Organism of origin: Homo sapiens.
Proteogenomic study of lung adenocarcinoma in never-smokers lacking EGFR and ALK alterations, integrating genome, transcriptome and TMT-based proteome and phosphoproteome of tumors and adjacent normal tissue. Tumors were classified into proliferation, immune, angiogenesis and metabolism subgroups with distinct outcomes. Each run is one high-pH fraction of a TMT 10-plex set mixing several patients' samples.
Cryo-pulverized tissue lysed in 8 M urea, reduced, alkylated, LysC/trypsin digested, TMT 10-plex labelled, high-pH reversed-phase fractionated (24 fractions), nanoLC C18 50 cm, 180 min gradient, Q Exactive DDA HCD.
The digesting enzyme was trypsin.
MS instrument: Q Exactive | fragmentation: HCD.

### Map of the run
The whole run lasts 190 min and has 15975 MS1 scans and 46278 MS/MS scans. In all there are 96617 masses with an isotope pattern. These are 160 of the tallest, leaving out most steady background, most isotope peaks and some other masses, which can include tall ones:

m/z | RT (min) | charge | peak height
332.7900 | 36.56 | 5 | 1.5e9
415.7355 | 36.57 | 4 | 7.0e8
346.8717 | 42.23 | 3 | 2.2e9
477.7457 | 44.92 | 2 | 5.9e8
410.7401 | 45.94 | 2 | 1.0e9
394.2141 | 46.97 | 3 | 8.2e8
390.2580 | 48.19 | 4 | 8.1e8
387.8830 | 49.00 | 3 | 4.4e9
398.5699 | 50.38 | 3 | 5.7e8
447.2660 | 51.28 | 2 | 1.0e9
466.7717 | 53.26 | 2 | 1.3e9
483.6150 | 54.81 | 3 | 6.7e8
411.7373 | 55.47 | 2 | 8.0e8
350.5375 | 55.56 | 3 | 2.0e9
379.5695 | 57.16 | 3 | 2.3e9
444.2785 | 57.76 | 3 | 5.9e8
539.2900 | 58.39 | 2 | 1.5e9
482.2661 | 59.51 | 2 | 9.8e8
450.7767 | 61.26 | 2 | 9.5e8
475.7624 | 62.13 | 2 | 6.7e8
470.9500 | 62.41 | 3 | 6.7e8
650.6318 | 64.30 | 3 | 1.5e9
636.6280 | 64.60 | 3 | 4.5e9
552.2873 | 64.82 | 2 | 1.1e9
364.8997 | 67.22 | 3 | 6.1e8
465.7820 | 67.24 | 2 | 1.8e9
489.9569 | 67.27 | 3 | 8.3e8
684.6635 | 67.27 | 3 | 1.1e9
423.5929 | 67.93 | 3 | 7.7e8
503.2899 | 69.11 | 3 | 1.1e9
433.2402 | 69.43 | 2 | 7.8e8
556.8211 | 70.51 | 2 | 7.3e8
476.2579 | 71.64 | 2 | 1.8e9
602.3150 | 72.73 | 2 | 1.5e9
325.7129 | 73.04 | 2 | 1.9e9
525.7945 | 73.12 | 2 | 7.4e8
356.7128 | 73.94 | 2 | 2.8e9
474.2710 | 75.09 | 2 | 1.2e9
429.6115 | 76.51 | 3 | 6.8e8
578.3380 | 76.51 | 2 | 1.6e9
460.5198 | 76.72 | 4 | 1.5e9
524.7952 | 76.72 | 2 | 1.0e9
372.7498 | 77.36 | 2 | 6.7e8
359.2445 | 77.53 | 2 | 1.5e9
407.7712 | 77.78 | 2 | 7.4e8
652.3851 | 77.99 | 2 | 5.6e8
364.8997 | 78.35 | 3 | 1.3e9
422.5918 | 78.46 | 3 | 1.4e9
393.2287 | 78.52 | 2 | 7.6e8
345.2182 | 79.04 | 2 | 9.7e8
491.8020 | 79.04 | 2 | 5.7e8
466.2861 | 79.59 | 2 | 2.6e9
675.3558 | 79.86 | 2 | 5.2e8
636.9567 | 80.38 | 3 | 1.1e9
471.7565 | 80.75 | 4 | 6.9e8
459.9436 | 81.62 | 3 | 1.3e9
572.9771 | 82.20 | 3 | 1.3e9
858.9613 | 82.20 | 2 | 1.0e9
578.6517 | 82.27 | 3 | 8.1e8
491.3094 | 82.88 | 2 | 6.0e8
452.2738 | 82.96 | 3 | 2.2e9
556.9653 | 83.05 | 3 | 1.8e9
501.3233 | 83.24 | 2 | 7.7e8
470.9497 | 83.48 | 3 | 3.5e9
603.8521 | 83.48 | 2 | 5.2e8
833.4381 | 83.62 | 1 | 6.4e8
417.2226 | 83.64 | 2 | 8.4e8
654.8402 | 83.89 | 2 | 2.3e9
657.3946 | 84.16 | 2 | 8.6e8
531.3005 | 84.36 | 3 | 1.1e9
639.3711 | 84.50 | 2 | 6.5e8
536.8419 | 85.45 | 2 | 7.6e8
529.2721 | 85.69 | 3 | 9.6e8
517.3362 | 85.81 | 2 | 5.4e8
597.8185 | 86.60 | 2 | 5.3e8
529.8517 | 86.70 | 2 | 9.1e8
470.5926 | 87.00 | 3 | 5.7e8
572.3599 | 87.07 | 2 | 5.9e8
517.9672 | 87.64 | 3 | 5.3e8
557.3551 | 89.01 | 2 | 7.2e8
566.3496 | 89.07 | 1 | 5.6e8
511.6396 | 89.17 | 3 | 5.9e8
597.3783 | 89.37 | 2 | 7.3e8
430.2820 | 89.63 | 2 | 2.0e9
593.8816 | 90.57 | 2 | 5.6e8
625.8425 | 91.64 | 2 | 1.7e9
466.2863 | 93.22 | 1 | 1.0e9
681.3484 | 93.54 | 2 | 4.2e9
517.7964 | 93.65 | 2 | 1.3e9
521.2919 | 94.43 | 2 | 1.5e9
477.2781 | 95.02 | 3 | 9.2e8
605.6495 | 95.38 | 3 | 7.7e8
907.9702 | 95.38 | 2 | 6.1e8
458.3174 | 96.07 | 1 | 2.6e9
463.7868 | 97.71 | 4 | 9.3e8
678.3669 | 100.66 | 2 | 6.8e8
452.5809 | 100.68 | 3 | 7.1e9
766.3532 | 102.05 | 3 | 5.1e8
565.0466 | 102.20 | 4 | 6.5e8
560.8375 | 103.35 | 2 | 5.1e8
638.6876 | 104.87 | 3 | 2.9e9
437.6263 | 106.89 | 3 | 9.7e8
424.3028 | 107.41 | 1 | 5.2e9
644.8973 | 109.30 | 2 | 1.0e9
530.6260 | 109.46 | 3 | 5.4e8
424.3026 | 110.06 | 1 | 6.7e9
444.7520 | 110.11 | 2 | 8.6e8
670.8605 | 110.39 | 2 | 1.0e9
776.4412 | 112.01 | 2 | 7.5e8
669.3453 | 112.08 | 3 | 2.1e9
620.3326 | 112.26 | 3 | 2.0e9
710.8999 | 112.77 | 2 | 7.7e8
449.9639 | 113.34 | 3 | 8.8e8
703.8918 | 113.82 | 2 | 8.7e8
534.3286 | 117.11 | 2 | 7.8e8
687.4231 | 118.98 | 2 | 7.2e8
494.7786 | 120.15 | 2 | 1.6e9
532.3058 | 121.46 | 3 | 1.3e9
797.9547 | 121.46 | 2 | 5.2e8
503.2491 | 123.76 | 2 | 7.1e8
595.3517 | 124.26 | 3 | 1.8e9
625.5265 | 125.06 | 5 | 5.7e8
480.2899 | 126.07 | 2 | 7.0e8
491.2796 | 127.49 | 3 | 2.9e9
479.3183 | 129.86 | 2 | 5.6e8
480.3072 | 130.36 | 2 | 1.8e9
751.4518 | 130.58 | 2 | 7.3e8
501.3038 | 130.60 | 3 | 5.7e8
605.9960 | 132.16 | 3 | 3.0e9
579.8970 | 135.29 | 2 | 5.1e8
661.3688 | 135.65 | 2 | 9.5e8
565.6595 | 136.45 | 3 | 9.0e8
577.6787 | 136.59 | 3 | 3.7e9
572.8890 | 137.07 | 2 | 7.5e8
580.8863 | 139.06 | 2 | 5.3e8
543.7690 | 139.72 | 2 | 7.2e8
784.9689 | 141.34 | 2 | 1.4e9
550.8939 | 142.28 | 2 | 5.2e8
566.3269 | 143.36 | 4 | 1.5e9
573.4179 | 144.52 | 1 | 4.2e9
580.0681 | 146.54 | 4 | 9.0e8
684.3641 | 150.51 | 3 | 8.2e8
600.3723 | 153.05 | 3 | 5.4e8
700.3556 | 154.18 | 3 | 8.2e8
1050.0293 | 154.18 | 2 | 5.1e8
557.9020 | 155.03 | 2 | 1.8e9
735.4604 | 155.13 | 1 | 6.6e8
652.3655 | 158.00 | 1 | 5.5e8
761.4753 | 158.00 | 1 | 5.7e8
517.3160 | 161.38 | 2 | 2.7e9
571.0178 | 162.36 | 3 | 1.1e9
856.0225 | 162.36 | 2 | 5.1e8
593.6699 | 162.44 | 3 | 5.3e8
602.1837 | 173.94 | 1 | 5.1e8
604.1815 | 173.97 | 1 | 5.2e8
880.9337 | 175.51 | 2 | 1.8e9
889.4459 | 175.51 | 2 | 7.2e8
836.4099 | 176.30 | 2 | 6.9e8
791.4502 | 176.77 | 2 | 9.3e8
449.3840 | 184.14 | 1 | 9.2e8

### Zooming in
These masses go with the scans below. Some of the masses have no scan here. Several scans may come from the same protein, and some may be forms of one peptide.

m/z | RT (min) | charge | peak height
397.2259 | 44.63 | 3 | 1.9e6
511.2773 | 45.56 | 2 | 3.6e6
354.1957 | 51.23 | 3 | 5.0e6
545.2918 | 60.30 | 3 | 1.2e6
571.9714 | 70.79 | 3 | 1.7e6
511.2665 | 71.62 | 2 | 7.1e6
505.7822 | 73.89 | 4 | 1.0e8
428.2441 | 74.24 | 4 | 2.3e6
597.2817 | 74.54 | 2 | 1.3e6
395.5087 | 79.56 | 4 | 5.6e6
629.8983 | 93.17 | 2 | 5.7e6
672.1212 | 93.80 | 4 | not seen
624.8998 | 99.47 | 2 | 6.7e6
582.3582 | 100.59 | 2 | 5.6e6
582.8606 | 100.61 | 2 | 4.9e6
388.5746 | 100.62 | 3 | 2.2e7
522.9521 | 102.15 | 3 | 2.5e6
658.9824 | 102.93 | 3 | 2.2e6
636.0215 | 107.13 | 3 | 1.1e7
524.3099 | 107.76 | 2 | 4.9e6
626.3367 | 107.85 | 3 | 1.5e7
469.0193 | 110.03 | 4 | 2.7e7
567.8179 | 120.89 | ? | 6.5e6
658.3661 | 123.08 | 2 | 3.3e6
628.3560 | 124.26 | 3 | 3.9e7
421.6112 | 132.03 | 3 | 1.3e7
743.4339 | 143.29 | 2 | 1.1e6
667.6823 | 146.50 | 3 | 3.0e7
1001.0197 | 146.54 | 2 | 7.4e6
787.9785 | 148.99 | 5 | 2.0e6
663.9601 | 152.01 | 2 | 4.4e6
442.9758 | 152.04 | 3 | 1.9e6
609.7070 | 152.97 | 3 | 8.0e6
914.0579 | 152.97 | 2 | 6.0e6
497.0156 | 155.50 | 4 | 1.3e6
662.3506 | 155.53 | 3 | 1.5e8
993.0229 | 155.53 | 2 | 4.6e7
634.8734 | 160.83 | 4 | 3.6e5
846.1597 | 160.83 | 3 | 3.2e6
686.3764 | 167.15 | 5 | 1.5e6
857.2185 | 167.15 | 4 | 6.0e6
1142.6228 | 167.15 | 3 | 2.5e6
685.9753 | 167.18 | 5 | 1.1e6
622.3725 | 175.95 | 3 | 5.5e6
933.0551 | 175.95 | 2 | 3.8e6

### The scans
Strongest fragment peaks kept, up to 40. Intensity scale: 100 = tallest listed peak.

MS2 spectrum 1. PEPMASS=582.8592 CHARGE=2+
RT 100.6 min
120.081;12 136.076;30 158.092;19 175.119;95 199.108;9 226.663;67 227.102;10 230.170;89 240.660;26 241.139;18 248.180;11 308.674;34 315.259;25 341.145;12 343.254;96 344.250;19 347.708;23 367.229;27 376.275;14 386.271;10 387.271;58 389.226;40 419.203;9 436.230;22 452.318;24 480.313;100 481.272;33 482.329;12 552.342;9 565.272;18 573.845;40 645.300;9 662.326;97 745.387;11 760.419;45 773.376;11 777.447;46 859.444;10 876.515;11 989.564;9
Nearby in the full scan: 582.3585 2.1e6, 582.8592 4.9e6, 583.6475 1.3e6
Sequence: [TMT6plex]-RLYDVLR with an M+1 precursor (0.95)
Annotated peaks:
136.076: Imm-Y
158.092: y1-NH3
175.119: y1
230.170: cleaved tag
386.271: b1
387.271: y3
389.226: b4++
482.329: b2-NH3
573.845: prec-NH3++
760.419: b4-NH3
777.447: b4
876.515: b5

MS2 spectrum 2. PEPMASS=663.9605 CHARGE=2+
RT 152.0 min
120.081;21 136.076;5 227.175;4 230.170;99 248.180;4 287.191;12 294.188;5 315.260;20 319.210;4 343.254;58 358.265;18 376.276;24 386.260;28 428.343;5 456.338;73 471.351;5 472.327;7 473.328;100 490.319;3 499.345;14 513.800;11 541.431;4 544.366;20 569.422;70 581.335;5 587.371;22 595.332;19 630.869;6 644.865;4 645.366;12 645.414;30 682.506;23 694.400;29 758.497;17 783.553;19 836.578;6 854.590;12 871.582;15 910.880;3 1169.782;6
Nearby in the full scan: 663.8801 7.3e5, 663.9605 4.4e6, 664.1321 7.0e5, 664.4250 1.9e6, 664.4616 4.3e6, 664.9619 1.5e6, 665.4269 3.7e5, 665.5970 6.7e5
Sequence: [TMT6plex]-LLLITAPK[TMT6plex] (0.99)
Annotated peaks:
227.175: internal LL
230.170: cleaved tag
315.260: a1
343.254: b1
358.265: y1-H2O
376.276: y1
428.343: a2
456.338: b2
473.328: y2
541.431: a3
544.366: y3
569.422: b3
645.414: y4
682.506: b4
758.497: y5
783.553: b5
836.578: b6-H2O
854.590: b6
871.582: y6

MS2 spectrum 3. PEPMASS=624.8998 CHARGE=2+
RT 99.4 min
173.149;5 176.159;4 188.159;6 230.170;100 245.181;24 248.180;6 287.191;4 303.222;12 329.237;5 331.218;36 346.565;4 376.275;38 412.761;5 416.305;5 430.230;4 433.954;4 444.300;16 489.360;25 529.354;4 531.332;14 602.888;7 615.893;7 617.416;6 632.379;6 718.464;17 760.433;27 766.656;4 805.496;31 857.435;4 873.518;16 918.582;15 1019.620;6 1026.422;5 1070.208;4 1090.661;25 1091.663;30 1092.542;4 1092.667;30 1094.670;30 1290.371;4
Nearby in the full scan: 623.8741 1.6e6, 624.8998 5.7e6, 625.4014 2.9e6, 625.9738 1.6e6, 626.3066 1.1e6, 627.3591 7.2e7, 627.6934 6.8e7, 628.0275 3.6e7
Sequence: unidentified

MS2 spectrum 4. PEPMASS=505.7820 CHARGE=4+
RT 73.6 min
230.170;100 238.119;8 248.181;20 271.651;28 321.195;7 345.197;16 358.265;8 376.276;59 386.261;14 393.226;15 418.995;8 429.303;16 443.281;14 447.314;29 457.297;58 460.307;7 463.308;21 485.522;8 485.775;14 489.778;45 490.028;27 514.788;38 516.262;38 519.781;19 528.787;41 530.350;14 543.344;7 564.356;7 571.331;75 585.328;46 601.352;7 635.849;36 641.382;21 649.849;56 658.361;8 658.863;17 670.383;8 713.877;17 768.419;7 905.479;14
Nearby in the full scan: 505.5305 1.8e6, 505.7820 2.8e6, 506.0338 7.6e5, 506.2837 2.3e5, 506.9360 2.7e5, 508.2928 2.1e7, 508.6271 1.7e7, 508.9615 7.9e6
Sequence: [TMT6plex]-DNGIRPSSLEQM[Oxidation]AK[TMT6plex] (0.90)
Annotated peaks:
230.170: cleaved tag
345.197: b1
358.265: y1-H2O
376.276: y1
393.226: b5++
429.303: y2-H2O
447.314: y2
489.778: prec-CH4SO++++
490.028: prec-CH4SO++++ iso1
516.262: b3
519.781: b8-H2O++
528.787: b8++
530.350: y3-CH4SO
585.328: b9++
649.849: b10++
713.877: b11++
768.419: b5-NH3

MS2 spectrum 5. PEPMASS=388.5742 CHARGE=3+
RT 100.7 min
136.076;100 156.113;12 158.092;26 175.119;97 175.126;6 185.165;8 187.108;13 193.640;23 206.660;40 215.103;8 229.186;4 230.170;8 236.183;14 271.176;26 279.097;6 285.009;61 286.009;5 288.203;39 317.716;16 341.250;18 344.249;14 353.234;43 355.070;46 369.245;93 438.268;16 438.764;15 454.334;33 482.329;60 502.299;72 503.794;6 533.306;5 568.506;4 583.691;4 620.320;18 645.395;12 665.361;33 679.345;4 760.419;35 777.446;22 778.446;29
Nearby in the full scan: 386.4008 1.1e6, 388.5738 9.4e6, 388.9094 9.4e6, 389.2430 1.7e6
Sequence: [TMT6plex]-RLYDVLR (0.99)
Annotated peaks:
136.076: Imm-Y
158.092: y1-NH3
175.119: y1
187.108: internal DV-CO
193.640: b1++
215.103: internal DV
230.170: cleaved tag
271.176: y2-NH3
279.097: internal YD
288.203: y2
438.764: b5++
482.329: b2-NH3
502.299: y4
645.395: b3-NH3
665.361: y5
760.419: b4-NH3
777.446: b4
778.446: y6

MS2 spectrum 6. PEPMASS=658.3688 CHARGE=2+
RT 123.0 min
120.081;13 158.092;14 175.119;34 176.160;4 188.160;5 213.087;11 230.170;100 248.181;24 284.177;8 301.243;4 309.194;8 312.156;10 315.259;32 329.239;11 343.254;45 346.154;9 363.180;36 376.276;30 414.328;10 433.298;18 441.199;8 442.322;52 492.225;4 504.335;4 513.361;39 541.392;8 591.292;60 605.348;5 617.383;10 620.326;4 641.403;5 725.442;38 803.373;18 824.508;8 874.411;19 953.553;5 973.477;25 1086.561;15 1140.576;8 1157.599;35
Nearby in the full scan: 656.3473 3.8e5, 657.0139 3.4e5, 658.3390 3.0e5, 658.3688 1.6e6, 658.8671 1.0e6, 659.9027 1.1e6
Sequence: [TMT6plex]-LVAPDVEGMR (0.99)
Annotated peaks:
158.092: y1-NH3
175.119: y1
213.087: internal PD
230.170: cleaved tag
312.156: internal PDV
315.259: a1
343.254: b1
346.154: y3-NH3
363.180: y3
414.328: a2
441.199: internal PDVE
442.322: b2
492.225: y4
513.361: b3
591.292: y5
725.442: b5
803.373: y7
824.508: b6
874.411: y8
953.553: b7
973.477: y9

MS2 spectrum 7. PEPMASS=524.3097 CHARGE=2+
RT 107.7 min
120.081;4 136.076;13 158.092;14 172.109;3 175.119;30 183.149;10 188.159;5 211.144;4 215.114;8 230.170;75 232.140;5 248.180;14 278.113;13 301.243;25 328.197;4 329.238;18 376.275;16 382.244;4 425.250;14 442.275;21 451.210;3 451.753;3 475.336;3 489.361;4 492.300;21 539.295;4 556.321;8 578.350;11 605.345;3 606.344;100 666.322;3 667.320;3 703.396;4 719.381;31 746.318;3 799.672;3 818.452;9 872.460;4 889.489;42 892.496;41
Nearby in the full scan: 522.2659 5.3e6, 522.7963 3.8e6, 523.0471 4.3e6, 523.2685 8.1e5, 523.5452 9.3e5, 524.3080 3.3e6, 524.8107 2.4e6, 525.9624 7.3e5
Sequence: [TMT6plex]-VYNPLGR (0.99)
Annotated peaks:
136.076: Imm-Y
158.092: y1-NH3
175.119: y1
183.149: internal PL-CO
211.144: internal PL
215.114: y2-NH3
230.170: cleaved tag
232.140: y2
278.113: internal YN
301.243: a1
328.197: y3-NH3
329.238: b1
425.250: y4-NH3
442.275: y4
492.300: b2
539.295: y5-NH3
556.321: y5
578.350: a3
606.344: b3
703.396: b4
719.381: y6

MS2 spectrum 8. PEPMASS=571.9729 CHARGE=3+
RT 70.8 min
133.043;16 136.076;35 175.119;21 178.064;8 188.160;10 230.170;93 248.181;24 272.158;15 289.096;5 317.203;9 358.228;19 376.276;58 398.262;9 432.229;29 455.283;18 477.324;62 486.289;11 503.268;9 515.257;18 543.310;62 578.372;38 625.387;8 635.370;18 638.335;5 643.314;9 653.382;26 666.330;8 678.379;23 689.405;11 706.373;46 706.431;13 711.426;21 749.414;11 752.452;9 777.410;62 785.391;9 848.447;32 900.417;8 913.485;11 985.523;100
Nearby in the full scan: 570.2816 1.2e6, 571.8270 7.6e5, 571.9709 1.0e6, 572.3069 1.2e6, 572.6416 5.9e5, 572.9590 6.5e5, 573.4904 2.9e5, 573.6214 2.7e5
Sequence: [TMT6plex]-QQGYAAC[Carbamidomethyl]QTTK[TMT6plex] (0.99)
Annotated peaks:
133.043: Imm-C(cam)
136.076: Imm-Y
230.170: cleaved tag
289.096: internal C[Carbamidomethyl]Q
358.228: b1
376.276: y1
477.324: y2
486.289: b2
543.310: b3
578.372: y3
678.379: a4
689.405: y4-NH3
706.373: b4
706.431: y4
749.414: a5
777.410: b5
848.447: b6

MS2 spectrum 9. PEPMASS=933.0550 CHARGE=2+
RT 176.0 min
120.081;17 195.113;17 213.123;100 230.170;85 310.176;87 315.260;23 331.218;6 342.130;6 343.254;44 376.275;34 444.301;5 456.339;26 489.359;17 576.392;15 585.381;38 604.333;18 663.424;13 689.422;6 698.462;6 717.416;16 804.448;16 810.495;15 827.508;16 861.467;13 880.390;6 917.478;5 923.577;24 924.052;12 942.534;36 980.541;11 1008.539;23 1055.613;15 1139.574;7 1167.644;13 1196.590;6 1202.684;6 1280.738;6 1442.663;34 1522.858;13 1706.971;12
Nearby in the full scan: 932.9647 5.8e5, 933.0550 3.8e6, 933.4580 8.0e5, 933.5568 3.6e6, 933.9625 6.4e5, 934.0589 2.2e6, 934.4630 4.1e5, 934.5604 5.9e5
Sequence: [TMT6plex]-ILEIEDLFSSLK[TMT6plex] (0.99)
Annotated peaks:
120.081: Imm-F
230.170: cleaved tag
315.260: a1
343.254: b1
376.275: y1
456.339: b2
489.359: y2
576.392: y3
585.381: b3
663.424: y4
698.462: b4
810.495: y5
827.508: b5
923.577: y6
924.052: prec-H2O++
942.534: b6
1055.613: b7
1167.644: y8
1202.684: b8
1280.738: y9
1522.858: y11

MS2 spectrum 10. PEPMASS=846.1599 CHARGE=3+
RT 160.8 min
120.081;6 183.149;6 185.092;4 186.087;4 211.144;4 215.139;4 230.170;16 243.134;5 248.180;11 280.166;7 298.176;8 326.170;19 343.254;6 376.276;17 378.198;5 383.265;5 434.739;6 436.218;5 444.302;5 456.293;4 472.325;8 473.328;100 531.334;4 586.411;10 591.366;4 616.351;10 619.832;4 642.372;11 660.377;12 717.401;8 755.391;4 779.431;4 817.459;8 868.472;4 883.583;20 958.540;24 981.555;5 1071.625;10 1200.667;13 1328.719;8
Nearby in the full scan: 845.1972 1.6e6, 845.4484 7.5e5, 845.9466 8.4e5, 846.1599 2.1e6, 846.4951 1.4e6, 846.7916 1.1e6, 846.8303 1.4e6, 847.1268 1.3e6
Sequence: [TMT6plex]-ITSEGQILEQPLDPSLIPK[TMT6plex] (0.99)
Annotated peaks:
183.149: internal PL-CO
185.092: internal PS
186.087: internal GQ
211.144: internal PL
215.139: internal LE-CO
230.170: cleaved tag
243.134: internal LE
280.166: internal PSL-H2O
298.176: internal PSL
326.170: internal PLD
343.254: b1
376.276: y1
444.302: b2
473.328: y2
531.334: b3
586.411: y3
642.372: b4-H2O
660.377: b4
717.401: b5
883.583: y6
958.540: b7
1071.625: b8
1200.667: b9
1328.719: b10

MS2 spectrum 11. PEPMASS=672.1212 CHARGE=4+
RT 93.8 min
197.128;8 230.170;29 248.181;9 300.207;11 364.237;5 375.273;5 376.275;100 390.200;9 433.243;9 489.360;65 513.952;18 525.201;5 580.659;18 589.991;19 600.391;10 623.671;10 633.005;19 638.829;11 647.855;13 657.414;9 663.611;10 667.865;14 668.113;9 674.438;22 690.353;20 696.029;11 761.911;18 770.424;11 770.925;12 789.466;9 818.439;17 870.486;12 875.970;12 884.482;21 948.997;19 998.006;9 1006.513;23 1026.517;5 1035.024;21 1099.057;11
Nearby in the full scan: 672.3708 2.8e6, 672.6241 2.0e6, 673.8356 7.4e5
Sequence: [TMT6plex]-RIVENGQERVEVEEDGQLK[TMT6plex] (0.90)
Annotated peaks:
230.170: cleaved tag
364.237: b4++
376.275: y1
489.360: y2
513.952: b11+++
589.991: b13+++
600.391: y3-NH3
633.005: b14+++
647.855: b9-NH3++
657.414: y4-NH3
667.865: prec-NH3++++
668.113: prec-NH3++++ iso1
674.438: y4
690.353: b16+++
761.911: b11-NH3++
770.424: b11++
770.925: b11++ iso1
789.466: y5
875.970: b13-NH3++
884.482: b13++
948.997: b14++
998.006: b15-NH3++
1006.513: b15++
1026.517: b16-NH3++
1035.024: b16++
1099.057: b17++

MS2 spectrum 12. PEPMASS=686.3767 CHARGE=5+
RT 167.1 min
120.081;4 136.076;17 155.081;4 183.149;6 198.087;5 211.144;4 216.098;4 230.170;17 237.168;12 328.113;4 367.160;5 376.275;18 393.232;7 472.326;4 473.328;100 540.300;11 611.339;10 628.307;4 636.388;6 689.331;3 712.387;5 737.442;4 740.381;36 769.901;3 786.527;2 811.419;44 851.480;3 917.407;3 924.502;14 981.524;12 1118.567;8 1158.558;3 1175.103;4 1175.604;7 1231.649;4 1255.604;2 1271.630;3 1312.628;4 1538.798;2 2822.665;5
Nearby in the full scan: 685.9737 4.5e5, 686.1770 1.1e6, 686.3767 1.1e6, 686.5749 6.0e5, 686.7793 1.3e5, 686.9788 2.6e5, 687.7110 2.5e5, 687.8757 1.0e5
Sequence: [TMT6plex]-YFAEALGPLQSFQARPDDLLINTYPK[TMT6plex] with an M+2 precursor (0.99)
Annotated peaks:
120.081: Imm-F
136.076: Imm-Y
155.081: internal GP
183.149: internal PL-CO
198.087: internal QS-H2O
211.144: internal PL
216.098: internal QS
230.170: cleaved tag
237.168: y2++
328.113: internal PDD
376.275: y1
393.232: b1
473.328: y2
540.300: b2
611.339: b3
636.388: y3
712.387: a4
737.442: y4
740.381: b4
811.419: b5
851.480: y5
924.502: b6
981.524: b7
1118.567: b18++
1175.103: b19++
1175.604: b19++ iso1
1231.649: b20++

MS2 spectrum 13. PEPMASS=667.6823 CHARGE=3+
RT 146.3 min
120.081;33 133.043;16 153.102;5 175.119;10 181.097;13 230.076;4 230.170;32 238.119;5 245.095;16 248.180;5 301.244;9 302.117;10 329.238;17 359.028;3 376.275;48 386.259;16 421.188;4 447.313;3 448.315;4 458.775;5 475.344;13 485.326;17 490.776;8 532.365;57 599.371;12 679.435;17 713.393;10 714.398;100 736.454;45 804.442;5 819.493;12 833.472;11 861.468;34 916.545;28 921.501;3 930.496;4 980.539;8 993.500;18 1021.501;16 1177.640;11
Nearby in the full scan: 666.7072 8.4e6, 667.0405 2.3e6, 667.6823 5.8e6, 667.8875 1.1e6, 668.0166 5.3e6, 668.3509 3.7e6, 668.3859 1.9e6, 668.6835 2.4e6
Sequence: [TMT6plex]-VGVNDFC[Carbamidomethyl]PM[Oxidation]GFGVK[TMT6plex] (0.99)
Annotated peaks:
120.081: Imm-F
133.043: Imm-C(cam)
230.076: internal ND
230.170: cleaved tag
245.095: internal PM[Oxidation]
301.244: a1
302.117: internal PM[Oxidation]G
329.238: b1
376.275: y1
386.259: b2
458.775: y7-CH4SO++
475.344: y2
485.326: b3
490.776: y7++
532.365: y3
599.371: b4
679.435: y4
714.398: b5
736.454: y5
819.493: y6-CH4SO
833.472: a6
861.468: b6
916.545: y7-CH4SO
980.539: y7
993.500: a7
1021.501: b7

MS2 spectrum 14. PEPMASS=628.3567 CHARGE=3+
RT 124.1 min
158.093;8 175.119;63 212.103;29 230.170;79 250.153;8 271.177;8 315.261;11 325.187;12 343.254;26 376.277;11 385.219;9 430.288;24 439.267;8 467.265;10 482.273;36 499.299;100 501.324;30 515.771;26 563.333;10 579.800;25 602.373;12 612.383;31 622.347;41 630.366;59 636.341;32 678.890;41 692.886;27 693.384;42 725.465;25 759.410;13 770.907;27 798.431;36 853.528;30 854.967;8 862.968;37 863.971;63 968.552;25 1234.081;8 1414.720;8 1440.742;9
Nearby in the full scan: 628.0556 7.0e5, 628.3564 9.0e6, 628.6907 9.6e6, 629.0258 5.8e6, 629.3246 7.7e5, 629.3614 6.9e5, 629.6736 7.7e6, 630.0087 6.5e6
Sequence: [TMT6plex]-LSAEERDQLLPNLR (0.99)
Annotated peaks:
158.093: y1-NH3
175.119: y1
212.103: internal PN
230.170: cleaved tag
250.153: y4++
271.177: y2-NH3
315.261: a1
325.187: internal LPN
343.254: b1
385.219: y3-NH3
430.288: b2
482.273: y4-NH3
499.299: y4
501.324: b3
515.771: b7++
579.800: b8++
602.373: a4
612.383: y5
622.347: prec-H2O+++
630.366: b4
636.341: b9++
692.886: b10++
693.384: b10++ iso1
725.465: y6
759.410: b5
770.907: y13++
798.431: b12++
853.528: y7
854.967: b13++
968.552: y8

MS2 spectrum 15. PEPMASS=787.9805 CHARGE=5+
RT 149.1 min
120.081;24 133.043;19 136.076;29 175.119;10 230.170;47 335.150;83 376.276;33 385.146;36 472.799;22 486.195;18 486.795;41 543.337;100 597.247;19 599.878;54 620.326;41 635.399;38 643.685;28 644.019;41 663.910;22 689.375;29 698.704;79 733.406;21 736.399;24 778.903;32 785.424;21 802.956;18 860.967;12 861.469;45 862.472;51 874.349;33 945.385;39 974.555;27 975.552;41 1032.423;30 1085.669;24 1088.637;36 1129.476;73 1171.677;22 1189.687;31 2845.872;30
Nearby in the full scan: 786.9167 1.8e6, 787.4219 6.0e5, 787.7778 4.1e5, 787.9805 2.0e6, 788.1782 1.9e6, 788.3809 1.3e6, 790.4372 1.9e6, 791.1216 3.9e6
Sequence: [TMT6plex]-RPYGVGLLIAGYDDM[Oxidation]GPHIFQTC[Carbamidomethyl]PSANYFDC[Carbamidomethyl]R (0.90)
Annotated peaks:
120.081: Imm-F
133.043: Imm-C(cam)
136.076: Imm-Y
175.119: y1
230.170: cleaved tag
335.150: y2
486.795: b7++
543.337: b8++
597.247: y4
599.878: b9++
635.399: b10++
663.910: b11++
802.956: b13++
874.349: y6
945.385: y7
1032.423: y8
1085.669: b8
1129.476: y9

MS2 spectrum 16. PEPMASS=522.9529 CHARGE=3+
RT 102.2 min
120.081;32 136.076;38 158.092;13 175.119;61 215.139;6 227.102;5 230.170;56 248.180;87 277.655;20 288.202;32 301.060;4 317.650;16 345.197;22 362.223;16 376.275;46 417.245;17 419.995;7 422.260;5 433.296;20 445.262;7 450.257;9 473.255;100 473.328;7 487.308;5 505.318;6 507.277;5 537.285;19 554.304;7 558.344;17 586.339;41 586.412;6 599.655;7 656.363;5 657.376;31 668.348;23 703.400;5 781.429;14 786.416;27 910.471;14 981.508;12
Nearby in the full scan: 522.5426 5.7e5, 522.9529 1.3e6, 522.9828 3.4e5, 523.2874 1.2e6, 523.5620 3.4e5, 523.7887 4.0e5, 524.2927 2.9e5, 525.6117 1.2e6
Sequence: [TMT6plex]-DQIAELNHELR (0.99)
Annotated peaks:
158.092: y1-NH3
175.119: y1
230.170: cleaved tag
277.655: y4++
288.202: y2
345.197: b1
417.245: y3
445.262: a2
473.255: b2
554.304: y4
558.344: a3
586.339: b3
657.376: b4
668.348: y5
781.429: y6
786.416: b5
910.471: y7
981.508: y8

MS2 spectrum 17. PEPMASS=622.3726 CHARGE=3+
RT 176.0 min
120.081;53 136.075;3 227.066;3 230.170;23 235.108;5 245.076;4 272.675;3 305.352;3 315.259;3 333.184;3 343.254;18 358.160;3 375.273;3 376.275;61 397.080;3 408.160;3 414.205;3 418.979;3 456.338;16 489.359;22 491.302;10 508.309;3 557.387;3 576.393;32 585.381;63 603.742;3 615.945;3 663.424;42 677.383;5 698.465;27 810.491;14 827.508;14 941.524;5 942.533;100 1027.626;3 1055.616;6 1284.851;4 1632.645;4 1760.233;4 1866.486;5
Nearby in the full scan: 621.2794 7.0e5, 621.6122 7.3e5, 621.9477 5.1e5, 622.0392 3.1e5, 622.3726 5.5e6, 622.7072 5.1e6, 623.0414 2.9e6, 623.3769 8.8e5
The same neutral mass as scan 9, at another charge and at about the same time. Recurring here: scan 9's b5, b6, b7, y1, y2, y3, y4 and y5.
Sequence: [TMT6plex]-ILEIEDLFSSLK[TMT6plex] (0.99)
Annotated peaks:
120.081: Imm-F
227.066: internal ED-H2O
230.170: cleaved tag
235.108: internal FS
245.076: internal ED
315.259: a1
343.254: b1
358.160: internal IED
376.275: y1
456.338: b2
489.359: y2
557.387: a3
576.393: y3
585.381: b3
663.424: y4
698.465: b4
810.491: y5
827.508: b5
942.533: b6
1027.626: a7
1055.616: b7

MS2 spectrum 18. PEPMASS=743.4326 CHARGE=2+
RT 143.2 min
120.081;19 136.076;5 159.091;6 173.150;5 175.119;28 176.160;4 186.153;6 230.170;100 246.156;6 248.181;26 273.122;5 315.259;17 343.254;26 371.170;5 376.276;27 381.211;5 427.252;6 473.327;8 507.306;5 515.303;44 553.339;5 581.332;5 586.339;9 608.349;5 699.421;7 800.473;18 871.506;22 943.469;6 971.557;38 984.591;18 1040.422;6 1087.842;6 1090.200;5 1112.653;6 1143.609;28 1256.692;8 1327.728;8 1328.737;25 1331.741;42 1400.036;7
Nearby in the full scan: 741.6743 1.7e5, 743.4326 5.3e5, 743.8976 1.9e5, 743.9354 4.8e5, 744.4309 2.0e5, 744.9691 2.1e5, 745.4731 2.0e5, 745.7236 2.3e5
Sequence: [TMT6plex]-LGDAITALQQAR (0.99)
Annotated peaks:
175.119: y1
230.170: cleaved tag
246.156: y2
315.259: a1
343.254: b1
515.303: b3
586.339: b4
699.421: b5
800.473: b6
871.506: b7
971.557: y9
984.591: b8
1112.653: b9
1143.609: y11

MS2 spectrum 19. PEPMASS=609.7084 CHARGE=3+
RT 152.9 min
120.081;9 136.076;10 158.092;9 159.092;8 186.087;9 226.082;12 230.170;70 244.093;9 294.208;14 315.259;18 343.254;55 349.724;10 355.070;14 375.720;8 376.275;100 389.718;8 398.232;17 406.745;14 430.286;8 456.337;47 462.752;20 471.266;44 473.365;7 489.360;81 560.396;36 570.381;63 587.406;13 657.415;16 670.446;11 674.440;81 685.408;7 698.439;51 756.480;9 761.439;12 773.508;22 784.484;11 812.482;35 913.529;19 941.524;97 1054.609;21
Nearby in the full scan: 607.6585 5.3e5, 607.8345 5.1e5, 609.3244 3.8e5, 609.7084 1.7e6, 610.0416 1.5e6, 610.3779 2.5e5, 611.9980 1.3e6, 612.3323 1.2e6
Sequence: [TMT6plex]-ILNQNELVNALK[TMT6plex] (0.99)
Annotated peaks:
158.092: internal NA-CO
186.087: internal NA
226.082: internal NE-H2O
230.170: cleaved tag
244.093: internal NE
315.259: a1
343.254: b1
376.275: y1
456.337: b2
489.360: y2
560.396: y3
570.381: b3
657.415: y4-NH3
670.446: a4
674.440: y4
698.439: b4
756.480: y5-NH3
773.508: y5
784.484: a5
812.482: b5
913.529: a6
941.524: b6
1054.609: b7

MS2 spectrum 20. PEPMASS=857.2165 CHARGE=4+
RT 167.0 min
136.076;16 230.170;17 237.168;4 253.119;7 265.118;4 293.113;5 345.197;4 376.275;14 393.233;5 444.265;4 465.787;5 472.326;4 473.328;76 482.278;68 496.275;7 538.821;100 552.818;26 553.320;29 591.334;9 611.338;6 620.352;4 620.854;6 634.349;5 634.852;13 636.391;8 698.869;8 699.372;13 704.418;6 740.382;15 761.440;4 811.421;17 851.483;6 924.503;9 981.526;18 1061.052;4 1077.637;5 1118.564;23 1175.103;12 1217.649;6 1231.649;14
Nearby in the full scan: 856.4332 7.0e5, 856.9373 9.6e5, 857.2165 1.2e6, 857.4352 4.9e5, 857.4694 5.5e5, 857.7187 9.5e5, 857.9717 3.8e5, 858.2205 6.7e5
Sequence: [TMT6plex]-YFAEALGPLQSFQARPDDLLINTYPK[TMT6plex] (0.99)
Annotated peaks:
136.076: Imm-Y
230.170: cleaved tag
237.168: y2++
265.118: internal TY
376.275: y1
393.233: b1
473.328: y2
611.338: b3
636.391: y3
740.382: b4
811.421: b5
851.483: y5
924.503: b6
981.526: b7
1061.052: b17++
1118.564: b18++
1175.103: b19++
1231.649: b20++

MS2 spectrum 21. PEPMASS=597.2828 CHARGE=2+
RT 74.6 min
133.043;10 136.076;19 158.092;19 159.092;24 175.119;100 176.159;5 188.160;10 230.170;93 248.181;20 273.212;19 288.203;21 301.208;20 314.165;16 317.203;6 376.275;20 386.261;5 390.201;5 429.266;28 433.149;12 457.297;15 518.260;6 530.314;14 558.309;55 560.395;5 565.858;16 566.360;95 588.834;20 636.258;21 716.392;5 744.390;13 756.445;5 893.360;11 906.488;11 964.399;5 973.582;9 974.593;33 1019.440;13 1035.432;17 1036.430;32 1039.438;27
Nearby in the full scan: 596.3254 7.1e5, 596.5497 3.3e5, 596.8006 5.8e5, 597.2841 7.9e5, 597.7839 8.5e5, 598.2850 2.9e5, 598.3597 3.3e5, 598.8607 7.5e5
Sequence: [TMT6plex]-AQEWC[Carbamidomethyl]DR (0.95)
Annotated peaks:
133.043: Imm-C(cam)
158.092: y1-NH3
159.092: Imm-W
175.119: y1
230.170: cleaved tag
273.212: a1
301.208: b1
429.266: b2
433.149: y3-NH3
530.314: a3
558.309: b3
636.258: y4
716.392: a4
744.390: b4
893.360: y6
1019.440: b6

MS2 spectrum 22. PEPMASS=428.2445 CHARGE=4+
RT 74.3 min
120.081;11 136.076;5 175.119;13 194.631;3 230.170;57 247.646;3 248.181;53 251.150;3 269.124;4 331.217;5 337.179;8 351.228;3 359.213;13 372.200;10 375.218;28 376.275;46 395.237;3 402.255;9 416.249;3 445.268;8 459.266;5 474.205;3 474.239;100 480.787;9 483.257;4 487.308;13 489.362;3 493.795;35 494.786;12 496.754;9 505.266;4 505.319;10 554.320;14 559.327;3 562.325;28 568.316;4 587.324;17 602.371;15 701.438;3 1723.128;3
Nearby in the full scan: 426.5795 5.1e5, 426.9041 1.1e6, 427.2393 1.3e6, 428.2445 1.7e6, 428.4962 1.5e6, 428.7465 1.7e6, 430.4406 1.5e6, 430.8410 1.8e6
Sequence: [TMT6plex]-EDLHERVPEK[TMT6plex] (0.99)
Annotated peaks:
230.170: cleaved tag
251.150: internal LH
331.217: a1
337.179: b6+++
359.213: b1
375.218: y7+++
376.275: y1
474.239: b2
487.308: y2-H2O
493.795: y6++
496.754: b6-NH3++
505.266: b6++
505.319: y2
559.327: a3
562.325: y7++
587.324: b3
602.371: y3
701.438: y4

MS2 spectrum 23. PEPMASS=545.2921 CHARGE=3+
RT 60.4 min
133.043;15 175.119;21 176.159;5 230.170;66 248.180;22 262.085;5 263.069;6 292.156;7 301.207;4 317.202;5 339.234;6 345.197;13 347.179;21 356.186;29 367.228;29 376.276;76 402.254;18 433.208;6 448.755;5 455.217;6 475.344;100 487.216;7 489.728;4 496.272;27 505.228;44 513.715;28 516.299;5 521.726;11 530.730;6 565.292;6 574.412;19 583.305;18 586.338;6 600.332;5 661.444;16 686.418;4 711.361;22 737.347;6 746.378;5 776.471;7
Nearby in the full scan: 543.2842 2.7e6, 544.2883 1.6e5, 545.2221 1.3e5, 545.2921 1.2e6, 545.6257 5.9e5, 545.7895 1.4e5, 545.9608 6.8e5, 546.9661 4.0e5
Sequence: [TMT6plex]-HESQM[Oxidation]DSVVK[TMT6plex] (0.99)
Annotated peaks:
230.170: cleaved tag
263.069: internal M[Oxidation]D
292.156: b3++
339.234: a1
347.179: b4-H2O++
356.186: b4++
367.228: b1
376.276: y1
475.344: y2
487.216: b6++
496.272: b2
521.726: b7-H2O++
530.730: b7++
565.292: b3-H2O
574.412: y3
583.305: b3
661.444: y4
711.361: b4
776.471: y5

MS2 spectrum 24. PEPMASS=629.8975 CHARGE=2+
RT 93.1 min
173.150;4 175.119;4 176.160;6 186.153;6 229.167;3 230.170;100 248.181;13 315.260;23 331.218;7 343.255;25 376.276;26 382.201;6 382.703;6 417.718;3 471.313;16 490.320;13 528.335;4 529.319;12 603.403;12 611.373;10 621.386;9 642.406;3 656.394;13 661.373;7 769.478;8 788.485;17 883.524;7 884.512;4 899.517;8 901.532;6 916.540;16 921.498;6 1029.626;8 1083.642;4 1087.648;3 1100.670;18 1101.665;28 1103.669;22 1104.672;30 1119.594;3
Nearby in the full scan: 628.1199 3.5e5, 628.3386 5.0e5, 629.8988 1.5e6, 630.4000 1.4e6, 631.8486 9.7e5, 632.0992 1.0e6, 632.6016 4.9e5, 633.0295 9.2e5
Sequence: [TMT6plex]-LQGQLNK[TMT6plex] (0.99)
Annotated peaks:
230.170: cleaved tag
315.260: a1
343.255: b1
376.276: y1
471.313: b2
490.320: y2
528.335: b3
603.403: y3
621.386: prec-NH3++
656.394: b4
769.478: b5
788.485: y5
883.524: b6
899.517: y6-NH3
916.540: y6

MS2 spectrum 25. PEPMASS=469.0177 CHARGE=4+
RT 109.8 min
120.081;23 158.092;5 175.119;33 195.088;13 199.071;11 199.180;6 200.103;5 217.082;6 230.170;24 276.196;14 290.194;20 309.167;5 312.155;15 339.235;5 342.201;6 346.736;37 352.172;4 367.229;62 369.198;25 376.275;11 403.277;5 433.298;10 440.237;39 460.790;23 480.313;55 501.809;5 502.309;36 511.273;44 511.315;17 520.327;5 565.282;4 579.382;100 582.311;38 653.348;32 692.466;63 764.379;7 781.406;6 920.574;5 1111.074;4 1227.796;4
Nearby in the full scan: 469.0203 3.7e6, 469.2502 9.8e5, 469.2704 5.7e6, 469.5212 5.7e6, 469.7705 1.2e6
Sequence: [TMT6plex]-HLVLLDTAQAAAAGHR (0.90)
Annotated peaks:
158.092: y1-NH3
175.119: y1
195.088: internal GH
199.071: internal DT-H2O
200.103: internal AQ
217.082: internal DT
230.170: cleaved tag
290.194: b3++
339.235: a1
342.201: internal LLD
346.736: b4++
352.172: y3-NH3
367.229: b1
369.198: y3
403.277: b5++
440.237: y4
460.790: b6++
480.313: b2
502.309: b7-H2O++
511.273: y5
511.315: b7++
565.282: y6-NH3
579.382: b3
582.311: y6
653.348: y7
692.466: b4
764.379: y8-NH3
781.406: y8
920.574: b6

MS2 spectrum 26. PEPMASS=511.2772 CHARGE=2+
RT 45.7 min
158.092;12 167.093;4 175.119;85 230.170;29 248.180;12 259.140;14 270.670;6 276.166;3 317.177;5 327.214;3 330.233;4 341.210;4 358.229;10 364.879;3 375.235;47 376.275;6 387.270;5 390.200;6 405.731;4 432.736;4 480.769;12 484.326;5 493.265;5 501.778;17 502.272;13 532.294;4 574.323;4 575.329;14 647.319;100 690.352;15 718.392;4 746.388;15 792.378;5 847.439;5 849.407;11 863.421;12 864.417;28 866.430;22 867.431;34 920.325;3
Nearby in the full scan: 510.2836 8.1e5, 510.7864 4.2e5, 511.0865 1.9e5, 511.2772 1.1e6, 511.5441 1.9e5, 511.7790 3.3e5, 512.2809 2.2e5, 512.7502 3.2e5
Sequence: [TMT6plex]-GASSDVTR (0.98)
Annotated peaks:
158.092: y1-NH3
175.119: y1
230.170: cleaved tag
259.140: y2-NH3
276.166: y2
330.233: a2
358.229: b2
375.235: y3
502.272: prec-H2O++
532.294: b4
647.319: b5
718.392: a6
746.388: b6
847.439: b7

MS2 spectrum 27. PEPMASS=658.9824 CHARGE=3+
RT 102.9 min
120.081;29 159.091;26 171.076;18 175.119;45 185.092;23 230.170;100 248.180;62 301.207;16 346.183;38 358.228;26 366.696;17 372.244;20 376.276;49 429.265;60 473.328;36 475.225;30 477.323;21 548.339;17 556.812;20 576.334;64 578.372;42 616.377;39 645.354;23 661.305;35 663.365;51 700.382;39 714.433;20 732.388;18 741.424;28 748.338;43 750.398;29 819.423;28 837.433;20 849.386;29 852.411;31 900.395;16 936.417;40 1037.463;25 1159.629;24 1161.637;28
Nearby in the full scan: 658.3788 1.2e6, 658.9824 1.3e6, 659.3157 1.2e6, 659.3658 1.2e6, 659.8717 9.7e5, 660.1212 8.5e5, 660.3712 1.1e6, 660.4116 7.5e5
Sequence: [TMT6plex]-AAGFSSSTTSTSWEGNR (0.99)
Annotated peaks:
120.081: Imm-F
159.091: Imm-W
175.119: y1
230.170: cleaved tag
301.207: b1
346.183: y3
372.244: b2
429.265: b3
475.225: y4
548.339: a4
576.334: b4
645.354: b5-H2O
661.305: y5
663.365: b5
732.388: b6-H2O
748.338: y6
750.398: b6
819.423: b7-H2O
837.433: b7
849.386: y7
936.417: y8
1037.463: y9

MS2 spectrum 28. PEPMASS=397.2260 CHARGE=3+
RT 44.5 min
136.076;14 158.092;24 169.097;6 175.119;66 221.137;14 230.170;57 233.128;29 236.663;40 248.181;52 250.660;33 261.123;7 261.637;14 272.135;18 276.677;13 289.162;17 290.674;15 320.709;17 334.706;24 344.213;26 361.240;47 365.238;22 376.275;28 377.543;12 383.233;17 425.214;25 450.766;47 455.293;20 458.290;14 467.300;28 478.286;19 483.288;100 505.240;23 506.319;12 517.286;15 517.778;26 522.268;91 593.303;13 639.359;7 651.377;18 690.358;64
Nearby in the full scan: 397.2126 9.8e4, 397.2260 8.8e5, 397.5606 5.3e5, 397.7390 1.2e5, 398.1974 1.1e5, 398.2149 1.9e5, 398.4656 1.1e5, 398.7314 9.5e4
Sequence: [TMT6plex]-NRPAPYSR (0.99)
Annotated peaks:
136.076: Imm-Y
158.092: y1-NH3
169.097: internal PA
175.119: y1
230.170: cleaved tag
233.128: internal PY-CO
250.660: b2++
261.123: internal PY
261.637: y4++
290.674: b3-NH3++
334.706: b4++
344.213: b1
383.233: b5++
425.214: y3
483.288: b2-NH3
505.240: y4-NH3
522.268: y4
593.303: y5
651.377: b4-NH3
690.358: y6

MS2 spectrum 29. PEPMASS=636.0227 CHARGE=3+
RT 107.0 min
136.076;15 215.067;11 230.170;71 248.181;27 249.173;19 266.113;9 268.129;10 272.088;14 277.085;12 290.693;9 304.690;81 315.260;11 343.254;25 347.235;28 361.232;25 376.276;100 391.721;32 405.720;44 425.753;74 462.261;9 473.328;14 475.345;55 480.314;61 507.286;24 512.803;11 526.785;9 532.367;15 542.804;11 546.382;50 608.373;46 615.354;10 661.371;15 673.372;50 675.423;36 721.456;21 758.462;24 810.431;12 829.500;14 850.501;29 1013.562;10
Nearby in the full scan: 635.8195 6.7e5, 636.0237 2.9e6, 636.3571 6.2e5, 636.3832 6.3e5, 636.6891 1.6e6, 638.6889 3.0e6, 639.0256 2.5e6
Sequence: [TMT6plex]-IHQIEYAM[Oxidation]EAVK[TMT6plex] (0.99)
Annotated peaks:
136.076: Imm-Y
230.170: cleaved tag
277.085: internal M[Oxidation]E
304.690: b3++
315.260: a1
343.254: b1
361.232: b4++
376.276: y1
425.753: b5++
475.345: y2
480.314: b2
507.286: b6++
542.804: b7++
546.382: y3
608.373: b3
675.423: y4
721.456: b4
758.462: y5-CH4SO
829.500: y6-CH4SO
850.501: b5
1013.562: b6

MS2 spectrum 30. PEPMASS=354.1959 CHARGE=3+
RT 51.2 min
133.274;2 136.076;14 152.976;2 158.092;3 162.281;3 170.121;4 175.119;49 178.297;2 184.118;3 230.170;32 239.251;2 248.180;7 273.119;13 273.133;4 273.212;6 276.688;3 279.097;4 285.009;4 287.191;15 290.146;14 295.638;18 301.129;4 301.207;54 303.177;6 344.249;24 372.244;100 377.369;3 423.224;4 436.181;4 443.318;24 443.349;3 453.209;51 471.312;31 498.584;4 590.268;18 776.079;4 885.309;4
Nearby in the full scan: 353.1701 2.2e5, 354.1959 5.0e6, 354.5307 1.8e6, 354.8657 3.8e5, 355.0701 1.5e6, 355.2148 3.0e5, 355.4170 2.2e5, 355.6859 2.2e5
Sequence: [TMT6plex]-AAVHYDR (0.99)
Annotated peaks:
136.076: Imm-Y
158.092: y1-NH3
175.119: y1
230.170: cleaved tag
273.119: y2-NH3
273.133: internal HY-CO
273.212: a1
279.097: internal YD
290.146: y2
295.638: y4++
301.129: internal HY
301.207: b1
344.249: a2
372.244: b2
436.181: y3-NH3
443.318: a3
453.209: y3
471.312: b3
590.268: y4

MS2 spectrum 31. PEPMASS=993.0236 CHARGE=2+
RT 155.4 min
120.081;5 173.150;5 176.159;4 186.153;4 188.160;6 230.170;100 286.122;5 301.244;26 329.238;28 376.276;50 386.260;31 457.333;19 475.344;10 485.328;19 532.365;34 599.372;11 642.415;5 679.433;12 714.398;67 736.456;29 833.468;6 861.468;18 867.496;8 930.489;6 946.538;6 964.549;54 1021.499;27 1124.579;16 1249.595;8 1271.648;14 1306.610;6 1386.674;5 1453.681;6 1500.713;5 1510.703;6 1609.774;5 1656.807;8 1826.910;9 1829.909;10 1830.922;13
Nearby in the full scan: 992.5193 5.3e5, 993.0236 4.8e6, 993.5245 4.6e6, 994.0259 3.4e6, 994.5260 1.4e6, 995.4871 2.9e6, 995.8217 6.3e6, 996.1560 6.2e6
Against scan 13, the neutral mass is about 15.99 Da lighter. Recurring here: that scan's b5, b6, b7, y1, y2, y3, y4 and y5. Moved by the same mass: scan 13's y7 to 964.549.
Sequence: [TMT6plex]-VGVNDFC[Carbamidomethyl]PMGFGVK[TMT6plex] (0.99)
Annotated peaks:
120.081: Imm-F
230.170: cleaved tag
286.122: internal PMG
301.244: a1
329.238: b1
376.276: y1
386.260: b2
457.333: a3
475.344: y2
485.328: b3
532.365: y3
599.372: b4
679.433: y4
714.398: b5
736.456: y5
833.468: a6
861.468: b6
867.496: y6
964.549: y7
1021.499: b7
1124.579: y8
1249.595: b9
1271.648: y9
1306.610: b10
1386.674: y10
1453.681: b11
1500.713: y11
1510.703: b12
1609.774: b13
1656.807: y13

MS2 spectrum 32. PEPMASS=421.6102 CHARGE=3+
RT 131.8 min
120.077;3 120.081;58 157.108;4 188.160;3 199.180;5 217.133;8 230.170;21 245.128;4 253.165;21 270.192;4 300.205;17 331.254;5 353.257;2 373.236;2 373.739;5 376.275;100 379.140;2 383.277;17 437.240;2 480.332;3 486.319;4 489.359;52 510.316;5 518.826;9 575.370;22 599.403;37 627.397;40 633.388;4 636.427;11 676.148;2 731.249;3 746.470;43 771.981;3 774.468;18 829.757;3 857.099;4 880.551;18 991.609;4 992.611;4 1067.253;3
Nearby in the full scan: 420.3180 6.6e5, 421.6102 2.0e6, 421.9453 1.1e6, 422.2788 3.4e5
Sequence: IIRPFFLK[TMT6plex] (0.99)
Annotated peaks:
120.081: Imm-F
199.180: a2
217.133: internal PF-CO
230.170: cleaved tag
245.128: internal PF
270.192: internal IR
376.275: y1
383.277: b3
480.332: b4
489.359: y2
510.316: y6-NH3++
518.826: y6++
575.370: y7++
599.403: a5
627.397: b5
636.427: y3
746.470: a6
774.468: b6
880.551: y5

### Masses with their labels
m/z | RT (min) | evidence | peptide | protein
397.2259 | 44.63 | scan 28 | [TMT6plex]-NRPAPYSR | ALYREF
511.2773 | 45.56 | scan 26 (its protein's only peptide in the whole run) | [TMT6plex]-GASSDVTR | TPCN1 (rests on one peptide)
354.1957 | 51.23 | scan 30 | [TMT6plex]-AAVHYDR | ALYREF
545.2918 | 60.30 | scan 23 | [TMT6plex]-HESQM[Oxidation]DSVVK[TMT6plex] | REEP5
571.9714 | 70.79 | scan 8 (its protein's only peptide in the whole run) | [TMT6plex]-QQGYAAC[Carbamidomethyl]QTTK[TMT6plex] | SLIT2 (rests on one peptide)
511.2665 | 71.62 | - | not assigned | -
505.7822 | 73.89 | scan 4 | [TMT6plex]-DNGIRPSSLEQM[Oxidation]AK[TMT6plex] | HADHB
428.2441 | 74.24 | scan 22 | [TMT6plex]-EDLHERVPEK[TMT6plex] | RAB3GAP2
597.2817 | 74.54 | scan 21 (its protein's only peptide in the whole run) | [TMT6plex]-AQEWC[Carbamidomethyl]DR | EP400 (rests on one peptide)
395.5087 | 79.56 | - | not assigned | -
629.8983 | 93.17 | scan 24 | [TMT6plex]-LQGQLNK[TMT6plex] | EVI5
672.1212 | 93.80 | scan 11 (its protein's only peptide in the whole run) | [TMT6plex]-RIVENGQERVEVEEDGQLK[TMT6plex] | DNAJB6 (or a close relative) (rests on one peptide)
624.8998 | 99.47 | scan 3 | not assigned | -
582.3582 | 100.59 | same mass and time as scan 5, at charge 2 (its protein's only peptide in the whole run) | [TMT6plex]-RLYDVLR | CFD (rests on one peptide)
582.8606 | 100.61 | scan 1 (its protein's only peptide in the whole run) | [TMT6plex]-RLYDVLR with an M+1 precursor | CFD (rests on one peptide)
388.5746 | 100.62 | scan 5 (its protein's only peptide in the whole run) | [TMT6plex]-RLYDVLR | CFD (rests on one peptide)
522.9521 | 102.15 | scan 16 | [TMT6plex]-DQIAELNHELR | EVI5
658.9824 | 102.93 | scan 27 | [TMT6plex]-AAGFSSSTTSTSWEGNR | DHX29
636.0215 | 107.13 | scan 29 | [TMT6plex]-IHQIEYAM[Oxidation]EAVK[TMT6plex] | PSMA1
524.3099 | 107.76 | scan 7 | [TMT6plex]-VYNPLGR | MAN2B1
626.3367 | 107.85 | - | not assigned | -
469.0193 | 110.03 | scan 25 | [TMT6plex]-HLVLLDTAQAAAAGHR | MAN2B1
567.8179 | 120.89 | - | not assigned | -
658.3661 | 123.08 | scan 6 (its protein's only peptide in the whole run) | [TMT6plex]-LVAPDVEGMR | ZNF185 (rests on one peptide)
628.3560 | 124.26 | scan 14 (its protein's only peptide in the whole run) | [TMT6plex]-LSAEERDQLLPNLR | PCBD1 (rests on one peptide)
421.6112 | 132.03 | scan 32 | IIRPFFLK[TMT6plex] | REEP5
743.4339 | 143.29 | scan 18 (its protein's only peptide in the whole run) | [TMT6plex]-LGDAITALQQAR | TTC21B (rests on one peptide)
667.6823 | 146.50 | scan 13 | [TMT6plex]-VGVNDFC[Carbamidomethyl]PM[Oxidation]GFGVK[TMT6plex] | BGN
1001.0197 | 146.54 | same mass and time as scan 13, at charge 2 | [TMT6plex]-VGVNDFC[Carbamidomethyl]PM[Oxidation]GFGVK[TMT6plex] | BGN
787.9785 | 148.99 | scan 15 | [TMT6plex]-RPYGVGLLIAGYDDM[Oxidation]GPHIFQTC[Carbamidomethyl]PSANYFDC[Carbamidomethyl]R | PSMA1
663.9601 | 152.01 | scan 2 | [TMT6plex]-LLLITAPK[TMT6plex] | CCDC80
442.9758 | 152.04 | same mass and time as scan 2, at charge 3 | [TMT6plex]-LLLITAPK[TMT6plex] | CCDC80
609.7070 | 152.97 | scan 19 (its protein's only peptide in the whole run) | [TMT6plex]-ILNQNELVNALK[TMT6plex] | EOGT (rests on one peptide)
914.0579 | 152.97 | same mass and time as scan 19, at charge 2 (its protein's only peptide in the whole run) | [TMT6plex]-ILNQNELVNALK[TMT6plex] | EOGT (rests on one peptide)
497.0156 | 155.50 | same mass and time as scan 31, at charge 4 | [TMT6plex]-VGVNDFC[Carbamidomethyl]PMGFGVK[TMT6plex] | BGN
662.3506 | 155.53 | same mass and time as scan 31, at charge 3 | [TMT6plex]-VGVNDFC[Carbamidomethyl]PMGFGVK[TMT6plex] | BGN
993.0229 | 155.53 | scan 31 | [TMT6plex]-VGVNDFC[Carbamidomethyl]PMGFGVK[TMT6plex] | BGN
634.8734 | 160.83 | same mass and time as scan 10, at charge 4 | [TMT6plex]-ITSEGQILEQPLDPSLIPK[TMT6plex] | CCDC80
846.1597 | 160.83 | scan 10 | [TMT6plex]-ITSEGQILEQPLDPSLIPK[TMT6plex] | CCDC80
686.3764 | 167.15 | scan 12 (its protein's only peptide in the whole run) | [TMT6plex]-YFAEALGPLQSFQARPDDLLINTYPK[TMT6plex] with an M+2 precursor | SULT1A3 (rests on one peptide)
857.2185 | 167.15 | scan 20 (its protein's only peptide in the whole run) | [TMT6plex]-YFAEALGPLQSFQARPDDLLINTYPK[TMT6plex] | SULT1A3 (rests on one peptide)
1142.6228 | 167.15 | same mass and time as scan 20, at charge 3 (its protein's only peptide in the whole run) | [TMT6plex]-YFAEALGPLQSFQARPDDLLINTYPK[TMT6plex] | SULT1A3 (rests on one peptide)
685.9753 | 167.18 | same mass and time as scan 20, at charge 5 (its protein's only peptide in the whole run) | [TMT6plex]-YFAEALGPLQSFQARPDDLLINTYPK[TMT6plex] | SULT1A3 (rests on one peptide)
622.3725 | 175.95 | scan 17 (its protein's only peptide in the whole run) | [TMT6plex]-ILEIEDLFSSLK[TMT6plex] | PALS1 (rests on one peptide)
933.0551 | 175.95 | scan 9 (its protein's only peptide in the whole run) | [TMT6plex]-ILEIEDLFSSLK[TMT6plex] | PALS1 (rests on one peptide)

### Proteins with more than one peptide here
- Scans 2 and 10: 2 peptides of Coiled-coil domain-containing protein 80 (CCDC80, Q76M96). These scans cover residues 203-221 and 625-632 of its 950 residues.
- Scans 7 and 25: 2 peptides of Lysosomal alpha-mannosidase (MAN2B1, O00754). These scans cover residues 514-520 and 842-857 of its 1011 residues.
- Scans 15 and 29: 2 peptides of Proteasome subunit alpha type-1 (PSMA1, P25786). These scans cover residues 19-30 and 126-157 of its 263 residues.
- Scans 16 and 24: 2 peptides of Ecotropic viral integration site 5 protein homolog (EVI5, O60447). These scans cover residues 680-686 and 698-708 of its 810 residues.
- Scans 23 and 32: 2 peptides of Receptor expression-enhancing protein 5 (REEP5, Q00765). These scans cover residues 140-157 of its 189 residues.
- Scans 28 and 30: 2 peptides of THO complex subunit 4 (ALYREF, Q86V81). These scans cover residues 72-79 and 135-141 of its 257 residues.